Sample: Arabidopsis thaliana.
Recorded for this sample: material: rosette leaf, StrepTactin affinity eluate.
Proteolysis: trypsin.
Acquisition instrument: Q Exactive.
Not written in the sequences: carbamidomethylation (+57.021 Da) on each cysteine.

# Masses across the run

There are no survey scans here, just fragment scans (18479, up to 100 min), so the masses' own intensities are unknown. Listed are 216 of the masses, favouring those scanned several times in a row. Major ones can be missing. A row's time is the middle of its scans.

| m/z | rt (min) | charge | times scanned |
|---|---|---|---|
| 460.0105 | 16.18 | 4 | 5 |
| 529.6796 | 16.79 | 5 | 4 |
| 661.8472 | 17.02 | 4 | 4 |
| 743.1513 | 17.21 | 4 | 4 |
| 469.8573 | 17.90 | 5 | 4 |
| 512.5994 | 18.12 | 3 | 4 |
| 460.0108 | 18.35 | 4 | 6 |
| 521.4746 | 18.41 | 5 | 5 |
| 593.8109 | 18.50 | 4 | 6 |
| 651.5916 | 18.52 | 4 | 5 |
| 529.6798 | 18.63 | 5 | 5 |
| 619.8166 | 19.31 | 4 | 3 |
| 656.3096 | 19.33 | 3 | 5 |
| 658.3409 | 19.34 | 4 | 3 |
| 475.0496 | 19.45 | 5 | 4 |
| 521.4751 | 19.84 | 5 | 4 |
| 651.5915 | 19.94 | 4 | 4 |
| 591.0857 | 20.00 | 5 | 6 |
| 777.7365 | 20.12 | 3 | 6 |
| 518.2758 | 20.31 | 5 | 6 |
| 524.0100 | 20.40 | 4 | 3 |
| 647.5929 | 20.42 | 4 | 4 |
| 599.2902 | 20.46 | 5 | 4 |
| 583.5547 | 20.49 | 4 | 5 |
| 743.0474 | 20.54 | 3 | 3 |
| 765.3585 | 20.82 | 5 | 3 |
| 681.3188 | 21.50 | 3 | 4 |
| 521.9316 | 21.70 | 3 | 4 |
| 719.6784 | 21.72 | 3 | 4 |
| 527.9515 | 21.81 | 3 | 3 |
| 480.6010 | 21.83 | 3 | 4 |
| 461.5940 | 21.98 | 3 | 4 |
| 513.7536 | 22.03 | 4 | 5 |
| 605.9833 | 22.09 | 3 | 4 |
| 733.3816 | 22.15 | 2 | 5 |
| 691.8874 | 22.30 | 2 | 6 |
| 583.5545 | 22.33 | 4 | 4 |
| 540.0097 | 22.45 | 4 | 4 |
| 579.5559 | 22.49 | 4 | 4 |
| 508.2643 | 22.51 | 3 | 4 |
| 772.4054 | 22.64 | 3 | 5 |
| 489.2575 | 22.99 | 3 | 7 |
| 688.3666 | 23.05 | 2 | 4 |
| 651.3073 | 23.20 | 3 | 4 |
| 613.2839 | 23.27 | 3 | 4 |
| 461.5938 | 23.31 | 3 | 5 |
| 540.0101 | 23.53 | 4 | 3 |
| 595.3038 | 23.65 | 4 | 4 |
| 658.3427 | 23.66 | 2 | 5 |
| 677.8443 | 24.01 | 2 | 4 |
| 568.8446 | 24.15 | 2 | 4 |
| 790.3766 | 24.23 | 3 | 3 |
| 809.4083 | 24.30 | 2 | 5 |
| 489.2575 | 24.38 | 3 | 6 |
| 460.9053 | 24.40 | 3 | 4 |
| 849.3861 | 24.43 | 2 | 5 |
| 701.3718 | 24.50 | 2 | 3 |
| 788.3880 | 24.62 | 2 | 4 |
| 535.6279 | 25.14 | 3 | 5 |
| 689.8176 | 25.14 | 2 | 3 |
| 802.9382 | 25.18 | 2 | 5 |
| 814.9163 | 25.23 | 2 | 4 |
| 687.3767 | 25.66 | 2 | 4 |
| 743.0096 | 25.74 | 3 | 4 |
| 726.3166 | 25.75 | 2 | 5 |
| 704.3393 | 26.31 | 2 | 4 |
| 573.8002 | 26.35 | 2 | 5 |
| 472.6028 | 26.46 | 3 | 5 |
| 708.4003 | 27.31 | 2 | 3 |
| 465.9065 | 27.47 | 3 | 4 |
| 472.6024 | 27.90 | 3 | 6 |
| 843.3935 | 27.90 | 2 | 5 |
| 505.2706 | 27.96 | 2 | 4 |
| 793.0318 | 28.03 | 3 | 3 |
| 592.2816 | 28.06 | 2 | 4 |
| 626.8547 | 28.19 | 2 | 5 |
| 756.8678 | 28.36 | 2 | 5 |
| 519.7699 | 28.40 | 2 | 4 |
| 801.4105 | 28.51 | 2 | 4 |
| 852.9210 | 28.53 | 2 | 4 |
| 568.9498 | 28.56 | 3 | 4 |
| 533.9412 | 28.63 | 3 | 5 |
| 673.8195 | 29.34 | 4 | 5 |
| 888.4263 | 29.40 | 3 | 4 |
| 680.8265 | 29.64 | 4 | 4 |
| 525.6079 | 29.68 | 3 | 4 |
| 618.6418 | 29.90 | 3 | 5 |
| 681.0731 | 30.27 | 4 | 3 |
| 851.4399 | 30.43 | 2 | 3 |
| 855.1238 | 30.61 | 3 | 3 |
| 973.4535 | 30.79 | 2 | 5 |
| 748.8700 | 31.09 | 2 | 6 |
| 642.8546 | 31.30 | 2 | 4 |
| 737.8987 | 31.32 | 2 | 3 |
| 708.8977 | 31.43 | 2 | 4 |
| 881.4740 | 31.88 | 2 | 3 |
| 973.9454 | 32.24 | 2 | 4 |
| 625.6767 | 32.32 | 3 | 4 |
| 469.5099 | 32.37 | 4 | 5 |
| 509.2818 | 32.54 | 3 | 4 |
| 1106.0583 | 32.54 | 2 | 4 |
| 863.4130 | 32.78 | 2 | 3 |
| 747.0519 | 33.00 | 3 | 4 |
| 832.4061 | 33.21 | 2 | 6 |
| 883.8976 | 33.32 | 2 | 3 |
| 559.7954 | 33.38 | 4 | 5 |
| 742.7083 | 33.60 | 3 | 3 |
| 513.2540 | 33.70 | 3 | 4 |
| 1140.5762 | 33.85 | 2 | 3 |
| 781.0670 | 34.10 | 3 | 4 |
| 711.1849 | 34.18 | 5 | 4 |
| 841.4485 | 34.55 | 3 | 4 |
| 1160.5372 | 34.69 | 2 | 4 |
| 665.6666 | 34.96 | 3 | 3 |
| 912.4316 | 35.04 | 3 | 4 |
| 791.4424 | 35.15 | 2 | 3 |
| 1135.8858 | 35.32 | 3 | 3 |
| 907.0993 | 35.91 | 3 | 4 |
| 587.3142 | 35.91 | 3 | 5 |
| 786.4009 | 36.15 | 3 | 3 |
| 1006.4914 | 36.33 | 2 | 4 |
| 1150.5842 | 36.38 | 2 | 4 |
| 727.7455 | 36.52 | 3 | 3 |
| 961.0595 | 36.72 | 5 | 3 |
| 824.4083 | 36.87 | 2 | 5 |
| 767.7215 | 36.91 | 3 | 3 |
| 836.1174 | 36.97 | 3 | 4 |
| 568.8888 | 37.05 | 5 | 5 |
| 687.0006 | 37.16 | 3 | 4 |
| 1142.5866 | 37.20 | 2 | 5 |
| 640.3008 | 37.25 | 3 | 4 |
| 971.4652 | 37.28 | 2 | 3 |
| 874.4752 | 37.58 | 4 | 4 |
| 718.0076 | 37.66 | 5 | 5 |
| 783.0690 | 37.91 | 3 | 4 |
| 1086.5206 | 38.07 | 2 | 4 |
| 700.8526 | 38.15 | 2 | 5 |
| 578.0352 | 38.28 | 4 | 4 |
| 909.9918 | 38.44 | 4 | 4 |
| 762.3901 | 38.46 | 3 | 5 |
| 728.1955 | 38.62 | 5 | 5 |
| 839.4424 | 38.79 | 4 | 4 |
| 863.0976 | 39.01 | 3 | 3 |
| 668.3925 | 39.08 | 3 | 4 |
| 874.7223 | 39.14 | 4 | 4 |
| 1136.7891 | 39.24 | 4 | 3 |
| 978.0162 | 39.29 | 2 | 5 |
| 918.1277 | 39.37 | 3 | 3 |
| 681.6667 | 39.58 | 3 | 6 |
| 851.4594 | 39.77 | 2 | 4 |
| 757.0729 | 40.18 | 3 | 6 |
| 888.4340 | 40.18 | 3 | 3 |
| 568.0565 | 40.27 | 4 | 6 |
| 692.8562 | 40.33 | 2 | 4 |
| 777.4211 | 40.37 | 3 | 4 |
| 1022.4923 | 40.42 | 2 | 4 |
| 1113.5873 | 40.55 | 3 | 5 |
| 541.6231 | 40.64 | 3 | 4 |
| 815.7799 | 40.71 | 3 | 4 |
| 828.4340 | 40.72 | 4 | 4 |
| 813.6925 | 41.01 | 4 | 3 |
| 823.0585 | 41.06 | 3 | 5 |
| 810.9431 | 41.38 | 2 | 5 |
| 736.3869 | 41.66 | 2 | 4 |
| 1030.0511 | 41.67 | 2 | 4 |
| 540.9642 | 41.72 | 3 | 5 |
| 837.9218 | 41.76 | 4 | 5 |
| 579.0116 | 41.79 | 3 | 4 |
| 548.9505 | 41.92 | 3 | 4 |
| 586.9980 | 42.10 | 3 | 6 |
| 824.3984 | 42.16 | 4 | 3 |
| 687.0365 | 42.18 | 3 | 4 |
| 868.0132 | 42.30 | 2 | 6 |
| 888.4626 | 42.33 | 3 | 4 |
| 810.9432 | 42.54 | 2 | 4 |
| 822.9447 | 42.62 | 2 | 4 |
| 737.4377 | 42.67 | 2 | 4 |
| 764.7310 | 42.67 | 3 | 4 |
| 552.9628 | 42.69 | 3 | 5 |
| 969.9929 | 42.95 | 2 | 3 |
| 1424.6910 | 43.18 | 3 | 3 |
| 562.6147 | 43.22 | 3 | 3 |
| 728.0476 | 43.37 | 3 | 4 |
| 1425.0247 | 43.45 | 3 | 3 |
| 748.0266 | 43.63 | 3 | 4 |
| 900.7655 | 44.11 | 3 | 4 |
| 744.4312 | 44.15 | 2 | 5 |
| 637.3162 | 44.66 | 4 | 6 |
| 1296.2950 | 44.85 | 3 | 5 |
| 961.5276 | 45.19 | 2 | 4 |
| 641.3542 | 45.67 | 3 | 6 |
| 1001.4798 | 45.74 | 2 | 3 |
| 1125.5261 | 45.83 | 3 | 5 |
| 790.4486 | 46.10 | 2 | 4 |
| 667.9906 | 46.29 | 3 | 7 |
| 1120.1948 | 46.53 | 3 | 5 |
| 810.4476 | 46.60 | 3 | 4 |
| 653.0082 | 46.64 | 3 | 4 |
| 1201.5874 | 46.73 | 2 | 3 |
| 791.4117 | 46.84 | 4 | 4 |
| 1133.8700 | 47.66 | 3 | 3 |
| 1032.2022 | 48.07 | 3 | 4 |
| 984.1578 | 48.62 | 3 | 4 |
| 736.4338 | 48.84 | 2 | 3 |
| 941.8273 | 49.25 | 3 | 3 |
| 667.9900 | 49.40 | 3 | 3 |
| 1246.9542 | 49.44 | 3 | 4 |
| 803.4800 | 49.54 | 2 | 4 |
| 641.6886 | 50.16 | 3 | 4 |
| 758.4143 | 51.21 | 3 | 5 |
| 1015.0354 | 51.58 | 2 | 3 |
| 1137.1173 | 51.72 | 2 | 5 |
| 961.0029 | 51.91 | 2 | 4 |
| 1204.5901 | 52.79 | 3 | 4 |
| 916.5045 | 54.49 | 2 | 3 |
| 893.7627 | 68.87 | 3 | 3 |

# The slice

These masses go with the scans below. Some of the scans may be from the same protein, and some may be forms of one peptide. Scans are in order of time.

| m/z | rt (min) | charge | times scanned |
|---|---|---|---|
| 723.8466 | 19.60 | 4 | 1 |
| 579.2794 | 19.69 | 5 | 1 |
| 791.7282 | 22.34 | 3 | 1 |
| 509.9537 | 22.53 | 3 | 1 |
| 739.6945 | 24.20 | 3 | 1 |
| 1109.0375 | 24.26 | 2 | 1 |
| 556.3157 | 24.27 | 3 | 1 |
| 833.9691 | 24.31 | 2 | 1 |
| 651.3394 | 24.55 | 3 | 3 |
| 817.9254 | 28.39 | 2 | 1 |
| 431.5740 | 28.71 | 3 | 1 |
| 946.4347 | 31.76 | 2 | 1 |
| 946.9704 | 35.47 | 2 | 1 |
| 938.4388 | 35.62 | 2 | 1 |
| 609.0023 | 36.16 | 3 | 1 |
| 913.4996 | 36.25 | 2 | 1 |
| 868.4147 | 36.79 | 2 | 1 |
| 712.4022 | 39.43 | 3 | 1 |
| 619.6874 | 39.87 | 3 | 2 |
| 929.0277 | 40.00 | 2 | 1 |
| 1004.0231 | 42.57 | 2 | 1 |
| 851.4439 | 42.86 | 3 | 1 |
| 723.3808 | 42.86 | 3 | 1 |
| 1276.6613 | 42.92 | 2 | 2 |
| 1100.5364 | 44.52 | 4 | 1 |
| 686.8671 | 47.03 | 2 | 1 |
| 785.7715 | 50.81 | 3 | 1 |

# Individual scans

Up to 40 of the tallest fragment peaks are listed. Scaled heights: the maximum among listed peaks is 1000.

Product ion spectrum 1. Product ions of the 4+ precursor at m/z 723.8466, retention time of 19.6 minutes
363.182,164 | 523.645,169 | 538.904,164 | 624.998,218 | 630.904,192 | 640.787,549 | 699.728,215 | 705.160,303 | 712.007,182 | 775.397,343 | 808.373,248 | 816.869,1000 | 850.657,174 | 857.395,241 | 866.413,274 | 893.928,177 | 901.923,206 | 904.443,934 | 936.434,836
What it could be:
  ETDNSAVKPHSHEEAVASVEANNLSEK, 0.60
Peak labels: 775.397: y7, 816.869: b15²⁺, 857.395: b16-H2O²⁺, 866.413: b16²⁺, 901.923: b17²⁺, 904.443: y8, 936.434: b18-H2O²⁺

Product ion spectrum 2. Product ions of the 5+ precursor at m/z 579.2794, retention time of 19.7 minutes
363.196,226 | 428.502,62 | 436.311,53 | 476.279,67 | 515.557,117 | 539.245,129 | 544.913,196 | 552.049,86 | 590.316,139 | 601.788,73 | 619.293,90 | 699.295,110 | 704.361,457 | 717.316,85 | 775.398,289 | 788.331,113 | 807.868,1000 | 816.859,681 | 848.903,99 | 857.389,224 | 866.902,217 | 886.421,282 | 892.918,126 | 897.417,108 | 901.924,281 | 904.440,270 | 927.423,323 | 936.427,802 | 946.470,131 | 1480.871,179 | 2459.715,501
What it could be:
  ETDNSAVKPHSHEEAVASVEANNLSEK, 0.90
Peak labels: 476.279: y4, 544.913: b15³⁺, 590.316: y5, 699.295: b7-H2O, 704.361: y6, 717.316: b7, 775.398: y7, 807.868: b15-H2O²⁺, 857.389: b16-H2O²⁺, 886.421: y8-H2O, 892.918: b17-H2O²⁺, 901.924: b17²⁺, 904.440: y8, 936.427: b18-H2O²⁺

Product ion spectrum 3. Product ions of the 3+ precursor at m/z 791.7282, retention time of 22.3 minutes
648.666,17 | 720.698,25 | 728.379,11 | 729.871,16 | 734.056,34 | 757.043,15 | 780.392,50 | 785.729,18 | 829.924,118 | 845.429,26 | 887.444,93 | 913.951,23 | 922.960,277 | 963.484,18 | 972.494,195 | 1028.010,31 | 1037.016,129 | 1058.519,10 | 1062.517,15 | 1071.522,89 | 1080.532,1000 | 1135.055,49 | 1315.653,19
What it could be:
  NVSEVADVTLKQEDEQQERR, 0.90
Peak labels: 729.871: y11²⁺, 780.392: y12²⁺, 785.729: precursor-H2O³⁺, 829.924: y13²⁺, 845.429: y6, 887.444: y14²⁺, 913.951: y15-H2O²⁺, 922.960: y15²⁺, 963.484: y16-H2O²⁺, 972.494: y16²⁺, 1028.010: y17-H2O²⁺, 1037.016: y17²⁺, 1071.522: y18-H2O²⁺, 1080.532: y18²⁺

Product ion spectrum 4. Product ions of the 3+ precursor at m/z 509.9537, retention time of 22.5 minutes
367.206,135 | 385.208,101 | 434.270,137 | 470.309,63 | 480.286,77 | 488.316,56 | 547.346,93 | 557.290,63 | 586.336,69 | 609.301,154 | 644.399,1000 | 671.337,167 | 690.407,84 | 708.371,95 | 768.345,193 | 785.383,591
What it could be:
  KLAEDNNVPLSSIK, 0.90
Peak labels: 385.208: int. PLSS, 547.346: y5, 557.290: b5, 644.399: y6, 671.337: b6, 785.383: b7

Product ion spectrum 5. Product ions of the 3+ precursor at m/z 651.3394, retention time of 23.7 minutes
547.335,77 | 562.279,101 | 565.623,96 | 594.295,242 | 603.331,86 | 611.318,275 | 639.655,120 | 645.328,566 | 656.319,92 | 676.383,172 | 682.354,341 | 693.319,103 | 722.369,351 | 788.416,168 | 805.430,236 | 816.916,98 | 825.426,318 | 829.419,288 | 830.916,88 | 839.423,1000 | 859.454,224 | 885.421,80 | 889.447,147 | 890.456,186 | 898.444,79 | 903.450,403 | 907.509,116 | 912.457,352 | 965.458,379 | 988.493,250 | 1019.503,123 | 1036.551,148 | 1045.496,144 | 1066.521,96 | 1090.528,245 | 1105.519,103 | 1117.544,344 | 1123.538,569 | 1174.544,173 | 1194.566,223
What it could be:
  RPEIDAFSEELRPHQK, 0.99
Peak labels: 594.295: b5-NH3, 611.318: b5, 645.328: precursor-H2O³⁺, 682.354: b6, 722.369: b12²⁺, 829.419: b7, 830.916: b14-NH3²⁺, 839.423: b14²⁺, 889.447: y15-H2O²⁺, 898.444: y15²⁺, 903.450: b15²⁺, 907.509: y7, 1036.551: y8, 1045.496: b9, 1174.544: b10
Probably mixed in: GHYLNATAGTCEEMIKR [z=3] - 656.319: b6, 676.383: y5, 805.430: y6, 885.421: b9, 965.458: y7, 1194.566: y10

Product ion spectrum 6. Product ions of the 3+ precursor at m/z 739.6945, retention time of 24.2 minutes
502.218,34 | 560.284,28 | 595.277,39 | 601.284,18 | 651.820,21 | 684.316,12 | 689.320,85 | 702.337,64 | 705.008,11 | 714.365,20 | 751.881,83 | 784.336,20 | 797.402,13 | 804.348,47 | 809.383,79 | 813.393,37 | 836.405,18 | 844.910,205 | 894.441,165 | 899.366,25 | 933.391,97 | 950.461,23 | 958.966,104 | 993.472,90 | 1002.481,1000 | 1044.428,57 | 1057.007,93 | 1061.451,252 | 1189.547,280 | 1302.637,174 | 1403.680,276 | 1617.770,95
Compared with scan 3, the neutral mass is about 156.10 Da lighter. Moved by the same mass, divided by the ion's charge: scan 3's y6 to 689.320 (y5 here), y11²⁺ to 651.820 (y10²⁺ here), y12²⁺ to 702.337 (y11²⁺ here), y13²⁺ to 751.881 (y12²⁺ here), y14²⁺ to 809.383 (y13²⁺ here).
What it could be:
  NVSEVADVTLKQEDEQQER, 0.99
Peak labels: 560.284: y4, 595.277: y9²⁺, 651.820: y10²⁺, 689.320: y5, 702.337: y11²⁺, 751.881: y12²⁺, 804.348: y6, 809.383: y13²⁺, 836.405: y14-NH3²⁺, 844.910: y14²⁺, 894.441: y15²⁺, 933.391: y7, 950.461: y16-NH3²⁺, 958.966: y16²⁺, 993.472: y17-H2O²⁺, 1002.481: y17²⁺, 1044.428: y8-NH3, 1061.451: y8, 1189.547: y9, 1302.637: y10, 1403.680: y11, 1617.770: y13

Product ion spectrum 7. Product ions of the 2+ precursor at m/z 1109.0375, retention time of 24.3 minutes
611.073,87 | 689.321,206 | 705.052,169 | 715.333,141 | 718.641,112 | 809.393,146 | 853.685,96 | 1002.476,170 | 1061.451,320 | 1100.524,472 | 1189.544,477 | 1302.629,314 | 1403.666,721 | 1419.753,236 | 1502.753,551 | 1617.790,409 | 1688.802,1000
Same neutral mass as scan 6, in a different charge state and at about the same time. The peaks in common include scan 6's y5, y8, y9, y10, y11, y13, y13²⁺ and y17²⁺.
What it could be:
  NVSEVADVTLKQEDEQQER, 0.99
Peak labels: 689.321: y5, 715.333: b7, 809.393: y13²⁺, 1002.476: y17²⁺, 1061.451: y8, 1100.524: precursor-NH3²⁺, 1189.544: y9, 1302.629: y10, 1403.666: y11, 1502.753: y12, 1617.790: y13, 1688.802: y14

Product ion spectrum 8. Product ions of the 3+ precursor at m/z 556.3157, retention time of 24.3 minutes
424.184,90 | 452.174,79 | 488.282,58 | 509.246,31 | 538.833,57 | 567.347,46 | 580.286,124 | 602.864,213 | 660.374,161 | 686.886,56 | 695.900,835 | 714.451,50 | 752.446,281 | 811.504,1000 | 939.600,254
What it could be:
  YLADAGHKPLLLEAR, 0.99
Peak labels: 488.282: y4, 538.833: y9²⁺, 567.347: y10²⁺, 602.864: y11²⁺, 660.374: y12²⁺, 686.886: y13-H2O²⁺, 695.900: y13²⁺, 714.451: y6, 752.446: y14²⁺, 811.504: y7, 939.600: y8

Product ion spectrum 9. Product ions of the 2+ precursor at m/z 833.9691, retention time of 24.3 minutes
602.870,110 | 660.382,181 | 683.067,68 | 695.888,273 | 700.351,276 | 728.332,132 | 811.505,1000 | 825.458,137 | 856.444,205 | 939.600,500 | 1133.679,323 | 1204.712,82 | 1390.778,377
The same neutral mass as scan 8, in a different charge state and at about the same time. The peaks in common include scan 8's y7, y8, y11²⁺, y12²⁺ and y13²⁺.
What it could be:
  YLADAGHKPLLLEAR, 0.90
Peak labels: 602.870: y11²⁺, 660.382: y12²⁺, 695.888: y13²⁺, 728.332: b7, 811.505: y7, 825.458: precursor-NH3²⁺, 856.444: b8, 939.600: y8, 1133.679: y10, 1204.712: y11, 1390.778: y13

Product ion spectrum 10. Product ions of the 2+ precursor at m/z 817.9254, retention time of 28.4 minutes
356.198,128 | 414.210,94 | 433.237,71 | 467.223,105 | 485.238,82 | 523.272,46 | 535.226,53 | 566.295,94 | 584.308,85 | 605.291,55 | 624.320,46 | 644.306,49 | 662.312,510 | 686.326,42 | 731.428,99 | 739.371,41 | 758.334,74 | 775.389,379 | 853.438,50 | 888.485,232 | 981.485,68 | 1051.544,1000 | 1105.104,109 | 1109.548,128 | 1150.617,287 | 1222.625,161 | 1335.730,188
What it could be:
  EINQVYIIGGDGTQK, 0.99
Peak labels: 433.237: y4, 467.223: b4-H2O, 485.238: b4, 566.295: b5-H2O, 584.308: b5, 605.291: y6, 644.306: y7-H2O, 662.312: y7, 775.389: y8, 888.485: y9, 1051.544: y10, 1150.617: y11

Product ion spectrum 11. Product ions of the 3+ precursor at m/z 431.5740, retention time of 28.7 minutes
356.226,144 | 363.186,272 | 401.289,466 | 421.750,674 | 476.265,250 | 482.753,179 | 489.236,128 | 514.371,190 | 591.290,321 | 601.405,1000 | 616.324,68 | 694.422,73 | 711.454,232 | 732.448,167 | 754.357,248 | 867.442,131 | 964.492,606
What it could be:
  LSKPLYDLMGR, 0.99
Peak labels: 363.186: y3, 476.265: y4, 482.753: y8²⁺, 489.236: int. PLYD, 591.290: y5, 754.357: y6, 867.442: y7, 964.492: y8

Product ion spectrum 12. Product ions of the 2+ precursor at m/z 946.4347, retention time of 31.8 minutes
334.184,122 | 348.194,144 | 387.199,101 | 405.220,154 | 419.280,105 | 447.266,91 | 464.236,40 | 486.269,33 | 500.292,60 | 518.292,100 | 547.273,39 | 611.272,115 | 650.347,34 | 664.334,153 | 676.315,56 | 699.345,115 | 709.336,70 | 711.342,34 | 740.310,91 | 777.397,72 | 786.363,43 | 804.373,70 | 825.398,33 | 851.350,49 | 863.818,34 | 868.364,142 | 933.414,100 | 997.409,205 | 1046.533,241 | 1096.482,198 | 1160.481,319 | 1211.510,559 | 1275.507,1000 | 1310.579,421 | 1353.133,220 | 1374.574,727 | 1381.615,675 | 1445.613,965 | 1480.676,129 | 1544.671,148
What it could be:
  LSFVAVDYEQEM(ox)ETSK, 0.99
Peak labels: 348.194: b3, 447.266: b4, 464.236: y4, 500.292: b5-H2O, 518.292: b5, 547.273: y5-CH4SO, 611.272: y5, 676.315: y6-CH4SO, 740.310: y6, 804.373: y7-CH4SO, 851.350: y7-NH3, 868.364: y7, 933.414: y8-CH4SO, 997.409: y8, 1096.482: y9-CH4SO, 1160.481: y9, 1211.510: y10-CH4SO, 1275.507: y10, 1310.579: y11-CH4SO, 1374.574: y11, 1381.615: y12-CH4SO, 1445.613: y12, 1480.676: y13-CH4SO, 1544.671: y13

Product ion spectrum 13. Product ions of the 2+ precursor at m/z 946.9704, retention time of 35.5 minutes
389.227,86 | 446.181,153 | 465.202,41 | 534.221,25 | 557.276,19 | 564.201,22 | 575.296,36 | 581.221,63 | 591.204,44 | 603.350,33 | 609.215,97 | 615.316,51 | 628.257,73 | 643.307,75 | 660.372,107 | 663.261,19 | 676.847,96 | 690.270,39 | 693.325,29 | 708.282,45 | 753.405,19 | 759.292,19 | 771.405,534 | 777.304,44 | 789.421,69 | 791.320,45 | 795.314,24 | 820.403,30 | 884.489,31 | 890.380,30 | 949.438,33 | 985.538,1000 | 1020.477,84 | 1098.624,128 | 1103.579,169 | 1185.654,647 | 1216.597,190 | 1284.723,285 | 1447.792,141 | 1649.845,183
What it could be:
  DQSDYVSIPVEGPYKPV, 0.99
Peak labels: 465.202: int. SDYV, 581.221: a5, 591.204: b5-H2O, 603.350: y5, 609.215: b5, 643.307: int. PVEGPY, 660.372: y6, 690.270: b6-H2O, 708.282: b6, 771.405: y7-H2O, 777.304: b7-H2O, 789.421: y7, 795.314: b7, 985.538: y9, 1098.624: y10, 1185.654: y11, 1284.723: y12, 1447.792: y13, 1649.845: y15

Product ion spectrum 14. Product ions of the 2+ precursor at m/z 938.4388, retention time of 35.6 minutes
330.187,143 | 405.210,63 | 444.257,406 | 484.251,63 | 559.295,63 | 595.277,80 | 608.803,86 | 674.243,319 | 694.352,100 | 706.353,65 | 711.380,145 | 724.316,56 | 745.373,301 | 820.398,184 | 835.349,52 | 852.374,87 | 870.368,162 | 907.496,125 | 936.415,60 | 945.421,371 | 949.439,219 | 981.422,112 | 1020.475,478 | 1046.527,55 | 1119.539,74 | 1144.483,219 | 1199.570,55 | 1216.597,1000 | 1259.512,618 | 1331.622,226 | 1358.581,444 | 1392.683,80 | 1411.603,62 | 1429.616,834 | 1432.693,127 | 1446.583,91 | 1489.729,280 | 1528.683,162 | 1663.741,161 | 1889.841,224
Against scan 12, the neutral mass is about 15.99 Da lighter. Moved by the same mass: that scan's y5 to 595.277, y6 to 724.316, y7 to 852.374, y8 to 981.422, y9 to 1144.483.
What it could be:
  LSFVAVDYEQEMETSK, 0.99
Peak labels: 595.277: y5, 724.316: y6, 835.349: y7-NH3, 852.374: y7, 981.422: y8, 1144.483: y9, 1259.512: y10, 1358.581: y11, 1411.603: y12-H2O, 1429.616: y12, 1528.683: y13

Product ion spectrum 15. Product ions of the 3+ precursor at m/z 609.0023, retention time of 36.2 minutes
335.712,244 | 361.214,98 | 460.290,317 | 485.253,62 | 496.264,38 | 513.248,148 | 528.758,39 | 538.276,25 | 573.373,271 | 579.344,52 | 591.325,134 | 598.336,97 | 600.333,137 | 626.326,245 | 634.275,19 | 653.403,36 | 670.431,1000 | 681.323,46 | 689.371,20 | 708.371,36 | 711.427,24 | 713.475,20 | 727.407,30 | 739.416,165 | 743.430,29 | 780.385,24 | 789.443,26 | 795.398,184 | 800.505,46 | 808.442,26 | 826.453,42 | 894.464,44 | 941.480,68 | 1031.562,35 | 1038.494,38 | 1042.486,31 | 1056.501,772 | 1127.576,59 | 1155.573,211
What it could be:
  FIDHILSDDVPLVVSR, 0.99
Peak labels: 335.712: y6²⁺, 361.214: y3, 460.290: y4, 485.253: a4, 513.248: b4, 528.758: b9²⁺, 573.373: y5, 591.325: y11-H2O²⁺, 598.336: a5, 600.333: y11²⁺, 626.326: b5, 653.403: y6-NH3, 670.431: y6, 739.416: b6, 808.442: b7-H2O, 826.453: b7, 941.480: b8, 1038.494: b9-H2O, 1056.501: b9, 1127.576: a10, 1155.573: b10

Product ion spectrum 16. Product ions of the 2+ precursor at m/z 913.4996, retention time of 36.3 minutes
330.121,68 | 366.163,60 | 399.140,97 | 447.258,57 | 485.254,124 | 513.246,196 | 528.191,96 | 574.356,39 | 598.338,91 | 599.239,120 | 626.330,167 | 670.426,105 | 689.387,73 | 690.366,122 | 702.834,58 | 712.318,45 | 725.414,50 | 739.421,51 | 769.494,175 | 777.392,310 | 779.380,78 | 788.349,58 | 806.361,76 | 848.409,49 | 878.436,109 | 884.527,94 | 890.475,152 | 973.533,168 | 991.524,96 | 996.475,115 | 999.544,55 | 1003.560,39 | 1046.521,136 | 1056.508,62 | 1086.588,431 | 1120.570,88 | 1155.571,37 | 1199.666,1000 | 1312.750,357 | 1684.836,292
What it could be:
  FIDHILSDDVPLVVSR selected as M+1, 0.99
Peak labels: 485.254: a4, 513.246: b4, 598.338: a5, 626.330: b5, 670.426: y6, 725.414: y13²⁺, 739.421: b6, 769.494: y7, 884.527: y8, 999.544: y9, 1056.508: b9, 1086.588: y10, 1155.571: b10, 1199.666: y11, 1312.750: y12

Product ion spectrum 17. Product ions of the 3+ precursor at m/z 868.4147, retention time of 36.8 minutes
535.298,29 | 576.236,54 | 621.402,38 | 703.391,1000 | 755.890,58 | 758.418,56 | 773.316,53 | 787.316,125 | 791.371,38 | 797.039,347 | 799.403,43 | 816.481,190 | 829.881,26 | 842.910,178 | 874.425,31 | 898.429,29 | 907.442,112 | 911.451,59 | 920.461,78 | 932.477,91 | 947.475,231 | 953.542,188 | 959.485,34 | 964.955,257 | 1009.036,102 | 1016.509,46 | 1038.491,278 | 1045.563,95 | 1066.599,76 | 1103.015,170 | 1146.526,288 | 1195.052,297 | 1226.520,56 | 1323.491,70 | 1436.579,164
What it could be:
  LTPSEFDESSGEEELHIPAFVNR, 0.99
Peak labels: 535.298: y4, 703.391: y6, 755.890: y13²⁺, 797.039: y21³⁺, 799.403: y14²⁺, 816.481: y7, 842.910: y15²⁺, 898.429: y16-H2O²⁺, 907.442: y16²⁺, 953.542: y8, 964.955: y17²⁺, 1038.491: y18²⁺, 1103.015: y19²⁺, 1146.526: y20²⁺, 1195.052: y21²⁺

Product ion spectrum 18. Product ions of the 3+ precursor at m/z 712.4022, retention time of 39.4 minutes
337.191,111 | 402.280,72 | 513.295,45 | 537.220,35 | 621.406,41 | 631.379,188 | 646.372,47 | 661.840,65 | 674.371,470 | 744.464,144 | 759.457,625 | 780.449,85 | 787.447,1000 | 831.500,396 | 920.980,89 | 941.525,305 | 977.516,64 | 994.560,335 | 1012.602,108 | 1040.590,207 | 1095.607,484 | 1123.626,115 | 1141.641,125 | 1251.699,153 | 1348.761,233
What it could be:
  RAELFGIPGVTYSLTQGVVK, 0.90
Peak labels: 631.379: y6, 646.372: a6, 674.371: b6, 744.464: y7, 759.457: a7, 787.447: b7, 831.500: y8, 941.525: b9, 994.560: y9, 1012.602: a10, 1040.590: b10, 1095.607: y10, 1123.626: b11-H2O, 1141.641: b11, 1251.699: y12, 1348.761: y13

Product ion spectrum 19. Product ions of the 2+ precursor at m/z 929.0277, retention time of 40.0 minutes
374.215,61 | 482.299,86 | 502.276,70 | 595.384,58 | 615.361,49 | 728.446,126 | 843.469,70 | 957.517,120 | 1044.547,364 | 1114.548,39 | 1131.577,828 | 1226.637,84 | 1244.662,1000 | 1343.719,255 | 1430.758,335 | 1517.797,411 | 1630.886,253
What it could be:
  LILSSVLSSNDLLQAQR, 0.99
Peak labels: 374.215: y3, 502.276: y4, 595.384: b6-H2O, 615.361: y5, 728.446: y6, 843.469: y7, 957.517: y8, 1044.547: y9, 1114.548: y10-NH3, 1131.577: y10, 1226.637: y11-H2O, 1244.662: y11, 1343.719: y12, 1430.758: y13, 1517.797: y14, 1630.886: y15

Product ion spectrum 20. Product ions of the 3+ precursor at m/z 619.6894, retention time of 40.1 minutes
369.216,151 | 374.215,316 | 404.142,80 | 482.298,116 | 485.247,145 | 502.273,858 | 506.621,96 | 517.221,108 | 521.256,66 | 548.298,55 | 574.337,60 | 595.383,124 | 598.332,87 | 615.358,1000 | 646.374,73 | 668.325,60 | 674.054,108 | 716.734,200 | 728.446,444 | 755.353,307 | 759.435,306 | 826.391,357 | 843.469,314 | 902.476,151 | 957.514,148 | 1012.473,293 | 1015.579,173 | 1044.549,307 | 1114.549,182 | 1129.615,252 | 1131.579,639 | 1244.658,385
Same neutral mass as scan 19, in a different charge state and at about the same time. Recurring here: that scan's y4, y5, y6, y7, y8, y9, y10 and y11.
What it could be:
  LILSSVLSSNDLLQAQR, 0.99
Peak labels: 374.215: y3, 404.142: int. SSND, 485.247: y4-NH3, 502.273: y4, 595.383: b6-H2O, 598.332: y5-NH3, 615.358: y5, 728.446: y6, 843.469: y7, 957.514: y8, 1044.549: y9, 1114.549: y10-NH3, 1129.615: b11, 1131.579: y10, 1244.658: y11

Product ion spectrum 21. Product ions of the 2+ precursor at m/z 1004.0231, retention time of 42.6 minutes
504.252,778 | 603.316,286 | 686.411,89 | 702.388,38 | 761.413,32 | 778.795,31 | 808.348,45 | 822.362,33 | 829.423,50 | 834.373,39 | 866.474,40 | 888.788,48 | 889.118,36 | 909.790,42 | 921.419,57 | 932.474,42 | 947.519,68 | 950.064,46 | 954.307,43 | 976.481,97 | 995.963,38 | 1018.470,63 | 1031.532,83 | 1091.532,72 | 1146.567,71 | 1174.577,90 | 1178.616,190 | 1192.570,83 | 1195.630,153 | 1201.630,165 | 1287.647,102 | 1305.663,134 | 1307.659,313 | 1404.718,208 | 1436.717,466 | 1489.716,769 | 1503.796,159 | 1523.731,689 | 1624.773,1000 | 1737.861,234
What it could be:
  LGVLTSEEFDTLVVPEKM, 0.99
Peak labels: 504.252: y4, 603.316: y5, 702.388: y6, 829.423: b8, 976.481: b9, 1031.532: y9, 1091.532: b10, 1174.577: b11-H2O, 1178.616: y10, 1192.570: b11, 1287.647: b12-H2O, 1305.663: b12, 1307.659: y11, 1404.718: b13, 1436.717: y12, 1503.796: b14, 1523.731: y13, 1624.773: y14, 1737.861: y15

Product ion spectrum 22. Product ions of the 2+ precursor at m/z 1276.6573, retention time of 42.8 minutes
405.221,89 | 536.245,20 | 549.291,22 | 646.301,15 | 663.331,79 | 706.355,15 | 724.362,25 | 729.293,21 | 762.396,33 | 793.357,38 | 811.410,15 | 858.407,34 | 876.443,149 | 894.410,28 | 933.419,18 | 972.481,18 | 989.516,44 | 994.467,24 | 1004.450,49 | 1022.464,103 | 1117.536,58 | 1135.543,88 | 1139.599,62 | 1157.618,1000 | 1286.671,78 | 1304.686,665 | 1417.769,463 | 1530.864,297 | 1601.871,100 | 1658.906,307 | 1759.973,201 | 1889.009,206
What it could be:
  LYQMQETGALLFPAINVNDSVTK, 0.99
Peak labels: 536.245: b4, 549.291: y5, 646.301: b5-H2O, 663.331: y6, 762.396: y7, 793.357: b6, 876.443: y8, 894.410: b7, 933.419: b8-H2O, 972.481: y9-NH3, 989.516: y9, 994.467: a9, 1004.450: b9-H2O, 1022.464: b9, 1117.536: b10-H2O, 1135.543: b10, 1139.599: y11-H2O, 1157.618: y11, 1286.671: y12-H2O, 1304.686: y12, 1417.769: y13, 1530.864: y14, 1601.871: y15, 1658.906: y16, 1759.973: y17, 1889.009: y18

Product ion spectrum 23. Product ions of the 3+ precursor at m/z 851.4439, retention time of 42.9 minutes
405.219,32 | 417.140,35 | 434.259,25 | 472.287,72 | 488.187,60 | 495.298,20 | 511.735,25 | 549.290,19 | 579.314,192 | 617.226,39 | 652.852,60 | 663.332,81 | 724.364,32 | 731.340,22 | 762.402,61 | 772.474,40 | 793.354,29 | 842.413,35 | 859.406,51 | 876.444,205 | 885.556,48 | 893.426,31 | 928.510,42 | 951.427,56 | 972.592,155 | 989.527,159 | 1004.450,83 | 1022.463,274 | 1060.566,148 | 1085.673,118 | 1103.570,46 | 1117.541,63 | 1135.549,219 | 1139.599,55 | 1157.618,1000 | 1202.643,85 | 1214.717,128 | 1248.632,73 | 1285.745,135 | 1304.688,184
Same neutral mass as scan 22, in a different charge state and at about the same time. The peaks in common include that scan's b10, y5, y6, y7, y8, y9, y11 and y12.
What it could be:
  LYQMQETGALLFPAINVNDSVTK, 0.99
Peak labels: 434.259: y4, 495.298: int. PAINV, 549.290: y5, 579.314: y11²⁺, 652.852: y12²⁺, 663.332: y6, 762.402: y7, 793.354: b6, 876.444: y8, 951.427: b8, 989.527: y9, 1004.450: b9-H2O, 1022.463: b9, 1060.566: y10, 1117.541: b10-H2O, 1135.549: b10, 1139.599: y11-H2O, 1157.618: y11, 1248.632: b11, 1304.688: y12

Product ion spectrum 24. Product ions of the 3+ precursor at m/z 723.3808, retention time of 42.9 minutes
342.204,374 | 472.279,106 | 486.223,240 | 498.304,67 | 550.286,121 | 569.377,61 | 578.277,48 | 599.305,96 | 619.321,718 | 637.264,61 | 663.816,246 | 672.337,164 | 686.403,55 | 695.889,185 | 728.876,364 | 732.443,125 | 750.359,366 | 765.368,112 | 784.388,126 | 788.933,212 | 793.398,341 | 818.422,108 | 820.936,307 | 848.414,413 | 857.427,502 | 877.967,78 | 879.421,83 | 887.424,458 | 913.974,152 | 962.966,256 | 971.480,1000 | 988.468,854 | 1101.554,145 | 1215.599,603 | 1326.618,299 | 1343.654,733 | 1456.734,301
What it could be:
  LIDLQEIQNITHMPFAER, 0.99
Peak labels: 342.204: b3, 486.223: y8-NH3²⁺, 599.305: y10-H2O²⁺, 619.321: y5, 663.816: y11-NH3²⁺, 672.337: y11²⁺, 728.876: y12²⁺, 750.359: y6, 784.388: y13-H2O²⁺, 793.398: y13²⁺, 848.414: y14-H2O²⁺, 857.427: y14²⁺, 887.424: y7, 913.974: y15²⁺, 962.966: y16-NH3²⁺, 971.480: y16²⁺, 988.468: y8, 1101.554: y9, 1215.599: y10, 1326.618: y11-NH3, 1343.654: y11, 1456.734: y12

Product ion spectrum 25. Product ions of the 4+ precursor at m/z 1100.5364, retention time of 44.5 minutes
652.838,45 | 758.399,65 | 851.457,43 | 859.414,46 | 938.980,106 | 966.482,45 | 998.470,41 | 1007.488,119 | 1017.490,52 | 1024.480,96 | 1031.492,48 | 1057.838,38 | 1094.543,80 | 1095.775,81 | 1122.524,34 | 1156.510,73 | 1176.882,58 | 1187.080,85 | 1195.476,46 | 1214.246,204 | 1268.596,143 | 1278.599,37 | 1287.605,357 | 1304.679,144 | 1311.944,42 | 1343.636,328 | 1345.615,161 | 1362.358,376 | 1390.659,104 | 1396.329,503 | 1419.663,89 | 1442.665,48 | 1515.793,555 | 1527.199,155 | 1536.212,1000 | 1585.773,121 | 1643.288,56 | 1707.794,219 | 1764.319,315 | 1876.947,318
What it could be:
  IVTGPAGYILEDVPHFSDDFPDHPTYPNPLQDNAAYSVVK, 0.90
Peak labels: 652.838: y12²⁺, 758.399: y14²⁺, 851.457: y8, 938.980: y17²⁺, 966.482: y9, 1007.488: y18²⁺, 1024.480: y27³⁺, 1094.543: y10, 1187.080: y21²⁺, 1214.246: y32³⁺, 1268.596: y33³⁺, 1287.605: y34³⁺, 1304.679: y12, 1343.636: y36³⁺, 1345.615: y24²⁺, 1396.329: y38³⁺, 1442.665: b26²⁺, 1515.793: y14, 1527.199: y27-H2O²⁺, 1536.212: y27²⁺, 1585.773: y28²⁺, 1643.288: y29²⁺, 1707.794: y30²⁺, 1764.319: y31²⁺, 1876.947: y17

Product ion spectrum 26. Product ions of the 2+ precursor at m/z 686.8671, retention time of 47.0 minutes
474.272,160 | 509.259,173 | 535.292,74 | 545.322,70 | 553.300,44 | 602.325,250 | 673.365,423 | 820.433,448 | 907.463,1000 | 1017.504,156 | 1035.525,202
What it could be:
  (pyro)-QLLQSFAQELGR, 0.99
Peak labels: 474.272: y4, 509.259: y9-H2O²⁺, 535.292: b5-H2O, 553.300: b5, 602.325: y5, 673.365: y6, 820.433: y7, 907.463: y8, 1035.525: y9

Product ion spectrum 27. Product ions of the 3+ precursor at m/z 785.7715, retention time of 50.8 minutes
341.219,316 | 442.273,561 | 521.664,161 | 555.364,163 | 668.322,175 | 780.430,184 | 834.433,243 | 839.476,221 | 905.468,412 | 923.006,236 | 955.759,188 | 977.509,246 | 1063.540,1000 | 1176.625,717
What it could be:
  NIIPAIASTNAIISAACALETLK, 0.60
Peak labels: 341.219: b3, 834.433: y7, 905.468: y8, 1063.540: y10, 1176.625: y11

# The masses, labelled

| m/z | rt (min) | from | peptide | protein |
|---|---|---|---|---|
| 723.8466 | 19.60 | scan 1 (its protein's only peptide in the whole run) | ETDNSAVKPHSHEEAVASVEANNLSEK (uncertain) | MCI2.1, if the peptide is right (rests on one peptide) |
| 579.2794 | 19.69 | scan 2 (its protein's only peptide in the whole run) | ETDNSAVKPHSHEEAVASVEANNLSEK | MCI2.1 (rests on one peptide) |
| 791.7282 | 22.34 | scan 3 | NVSEVADVTLKQEDEQQERR | FUM2 |
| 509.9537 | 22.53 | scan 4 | KLAEDNNVPLSSIK | At3g13930 |
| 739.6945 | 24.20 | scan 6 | NVSEVADVTLKQEDEQQER | FUM2 |
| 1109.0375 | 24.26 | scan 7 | NVSEVADVTLKQEDEQQER | FUM2 |
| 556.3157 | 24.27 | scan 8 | YLADAGHKPLLLEAR | PDS |
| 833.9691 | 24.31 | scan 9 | YLADAGHKPLLLEAR | PDS |
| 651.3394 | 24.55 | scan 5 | RPEIDAFSEELRPHQK | CSN4 |
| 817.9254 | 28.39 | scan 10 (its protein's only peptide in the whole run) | EINQVYIIGGDGTQK | PFK6 (rests on one peptide) |
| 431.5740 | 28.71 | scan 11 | LSKPLYDLMGR | ECR1 |
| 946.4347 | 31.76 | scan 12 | LSFVAVDYEQEM(ox)ETSK | ACT8 (or a close relative) |
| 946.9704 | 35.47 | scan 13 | DQSDYVSIPVEGPYKPV | SAHH2 |
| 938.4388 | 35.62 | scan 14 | LSFVAVDYEQEMETSK | ACT8 (or a close relative) |
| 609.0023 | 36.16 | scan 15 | FIDHILSDDVPLVVSR | CSN4 |
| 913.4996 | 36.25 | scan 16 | FIDHILSDDVPLVVSR selected as M+1 | CSN4 |
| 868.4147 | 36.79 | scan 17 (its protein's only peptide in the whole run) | LTPSEFDESSGEEELHIPAFVNR | UGT71C5 (rests on one peptide) |
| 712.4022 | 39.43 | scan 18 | RAELFGIPGVTYSLTQGVVK | ECR1 |
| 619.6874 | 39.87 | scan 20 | LILSSVLSSNDLLQAQR | CSN4 |
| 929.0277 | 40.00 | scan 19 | LILSSVLSSNDLLQAQR | CSN4 |
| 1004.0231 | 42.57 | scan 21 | LGVLTSEEFDTLVVPEKM | FUM2 |
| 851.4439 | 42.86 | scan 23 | LYQMQETGALLFPAINVNDSVTK | SAHH2 |
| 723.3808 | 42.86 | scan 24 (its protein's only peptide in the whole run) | LIDLQEIQNITHMPFAER | AHASS2 (rests on one peptide) |
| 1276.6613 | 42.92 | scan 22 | LYQMQETGALLFPAINVNDSVTK | SAHH2 |
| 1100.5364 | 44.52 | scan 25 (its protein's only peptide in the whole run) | IVTGPAGYILEDVPHFSDDFPDHPTYPNPLQDNAAYSVVK | PFK1 (rests on one peptide) |
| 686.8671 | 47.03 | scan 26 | (pyro)-QLLQSFAQELGR | CSN4 |
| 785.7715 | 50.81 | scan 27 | NIIPAIASTNAIISAACALETLK (uncertain) | ECR1, if the peptide is right |

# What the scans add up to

- Scans 3, 6, 7 and 21: 3 peptides of Fumarate hydratase 2 (FUM2, Q9FI53). These scans cover residues 14-33 and 477-494 of its 499 residues.
- Scans 5, 15, 16, 19, 20 and 26: 4 peptides of COP9 signalosome complex subunit 4 (CSN4, Q8L5U0). These scans cover residues 23-67 and 274-289 of its 397 residues.
- Scans 11 and 18: 2 peptides of NEDD8-activating enzyme E1 catalytic subunit (ECR1, O65041). These scans cover residues 263-282 and 399-409 of its 454 residues. Scan 27 may belong here too.
- Scans 13, 22 and 23: 2 peptides of Adenosylhomocysteinase 2 (SAHH2, Q9LK36). These scans cover residues 213-235 and 465-481 of its 485 residues.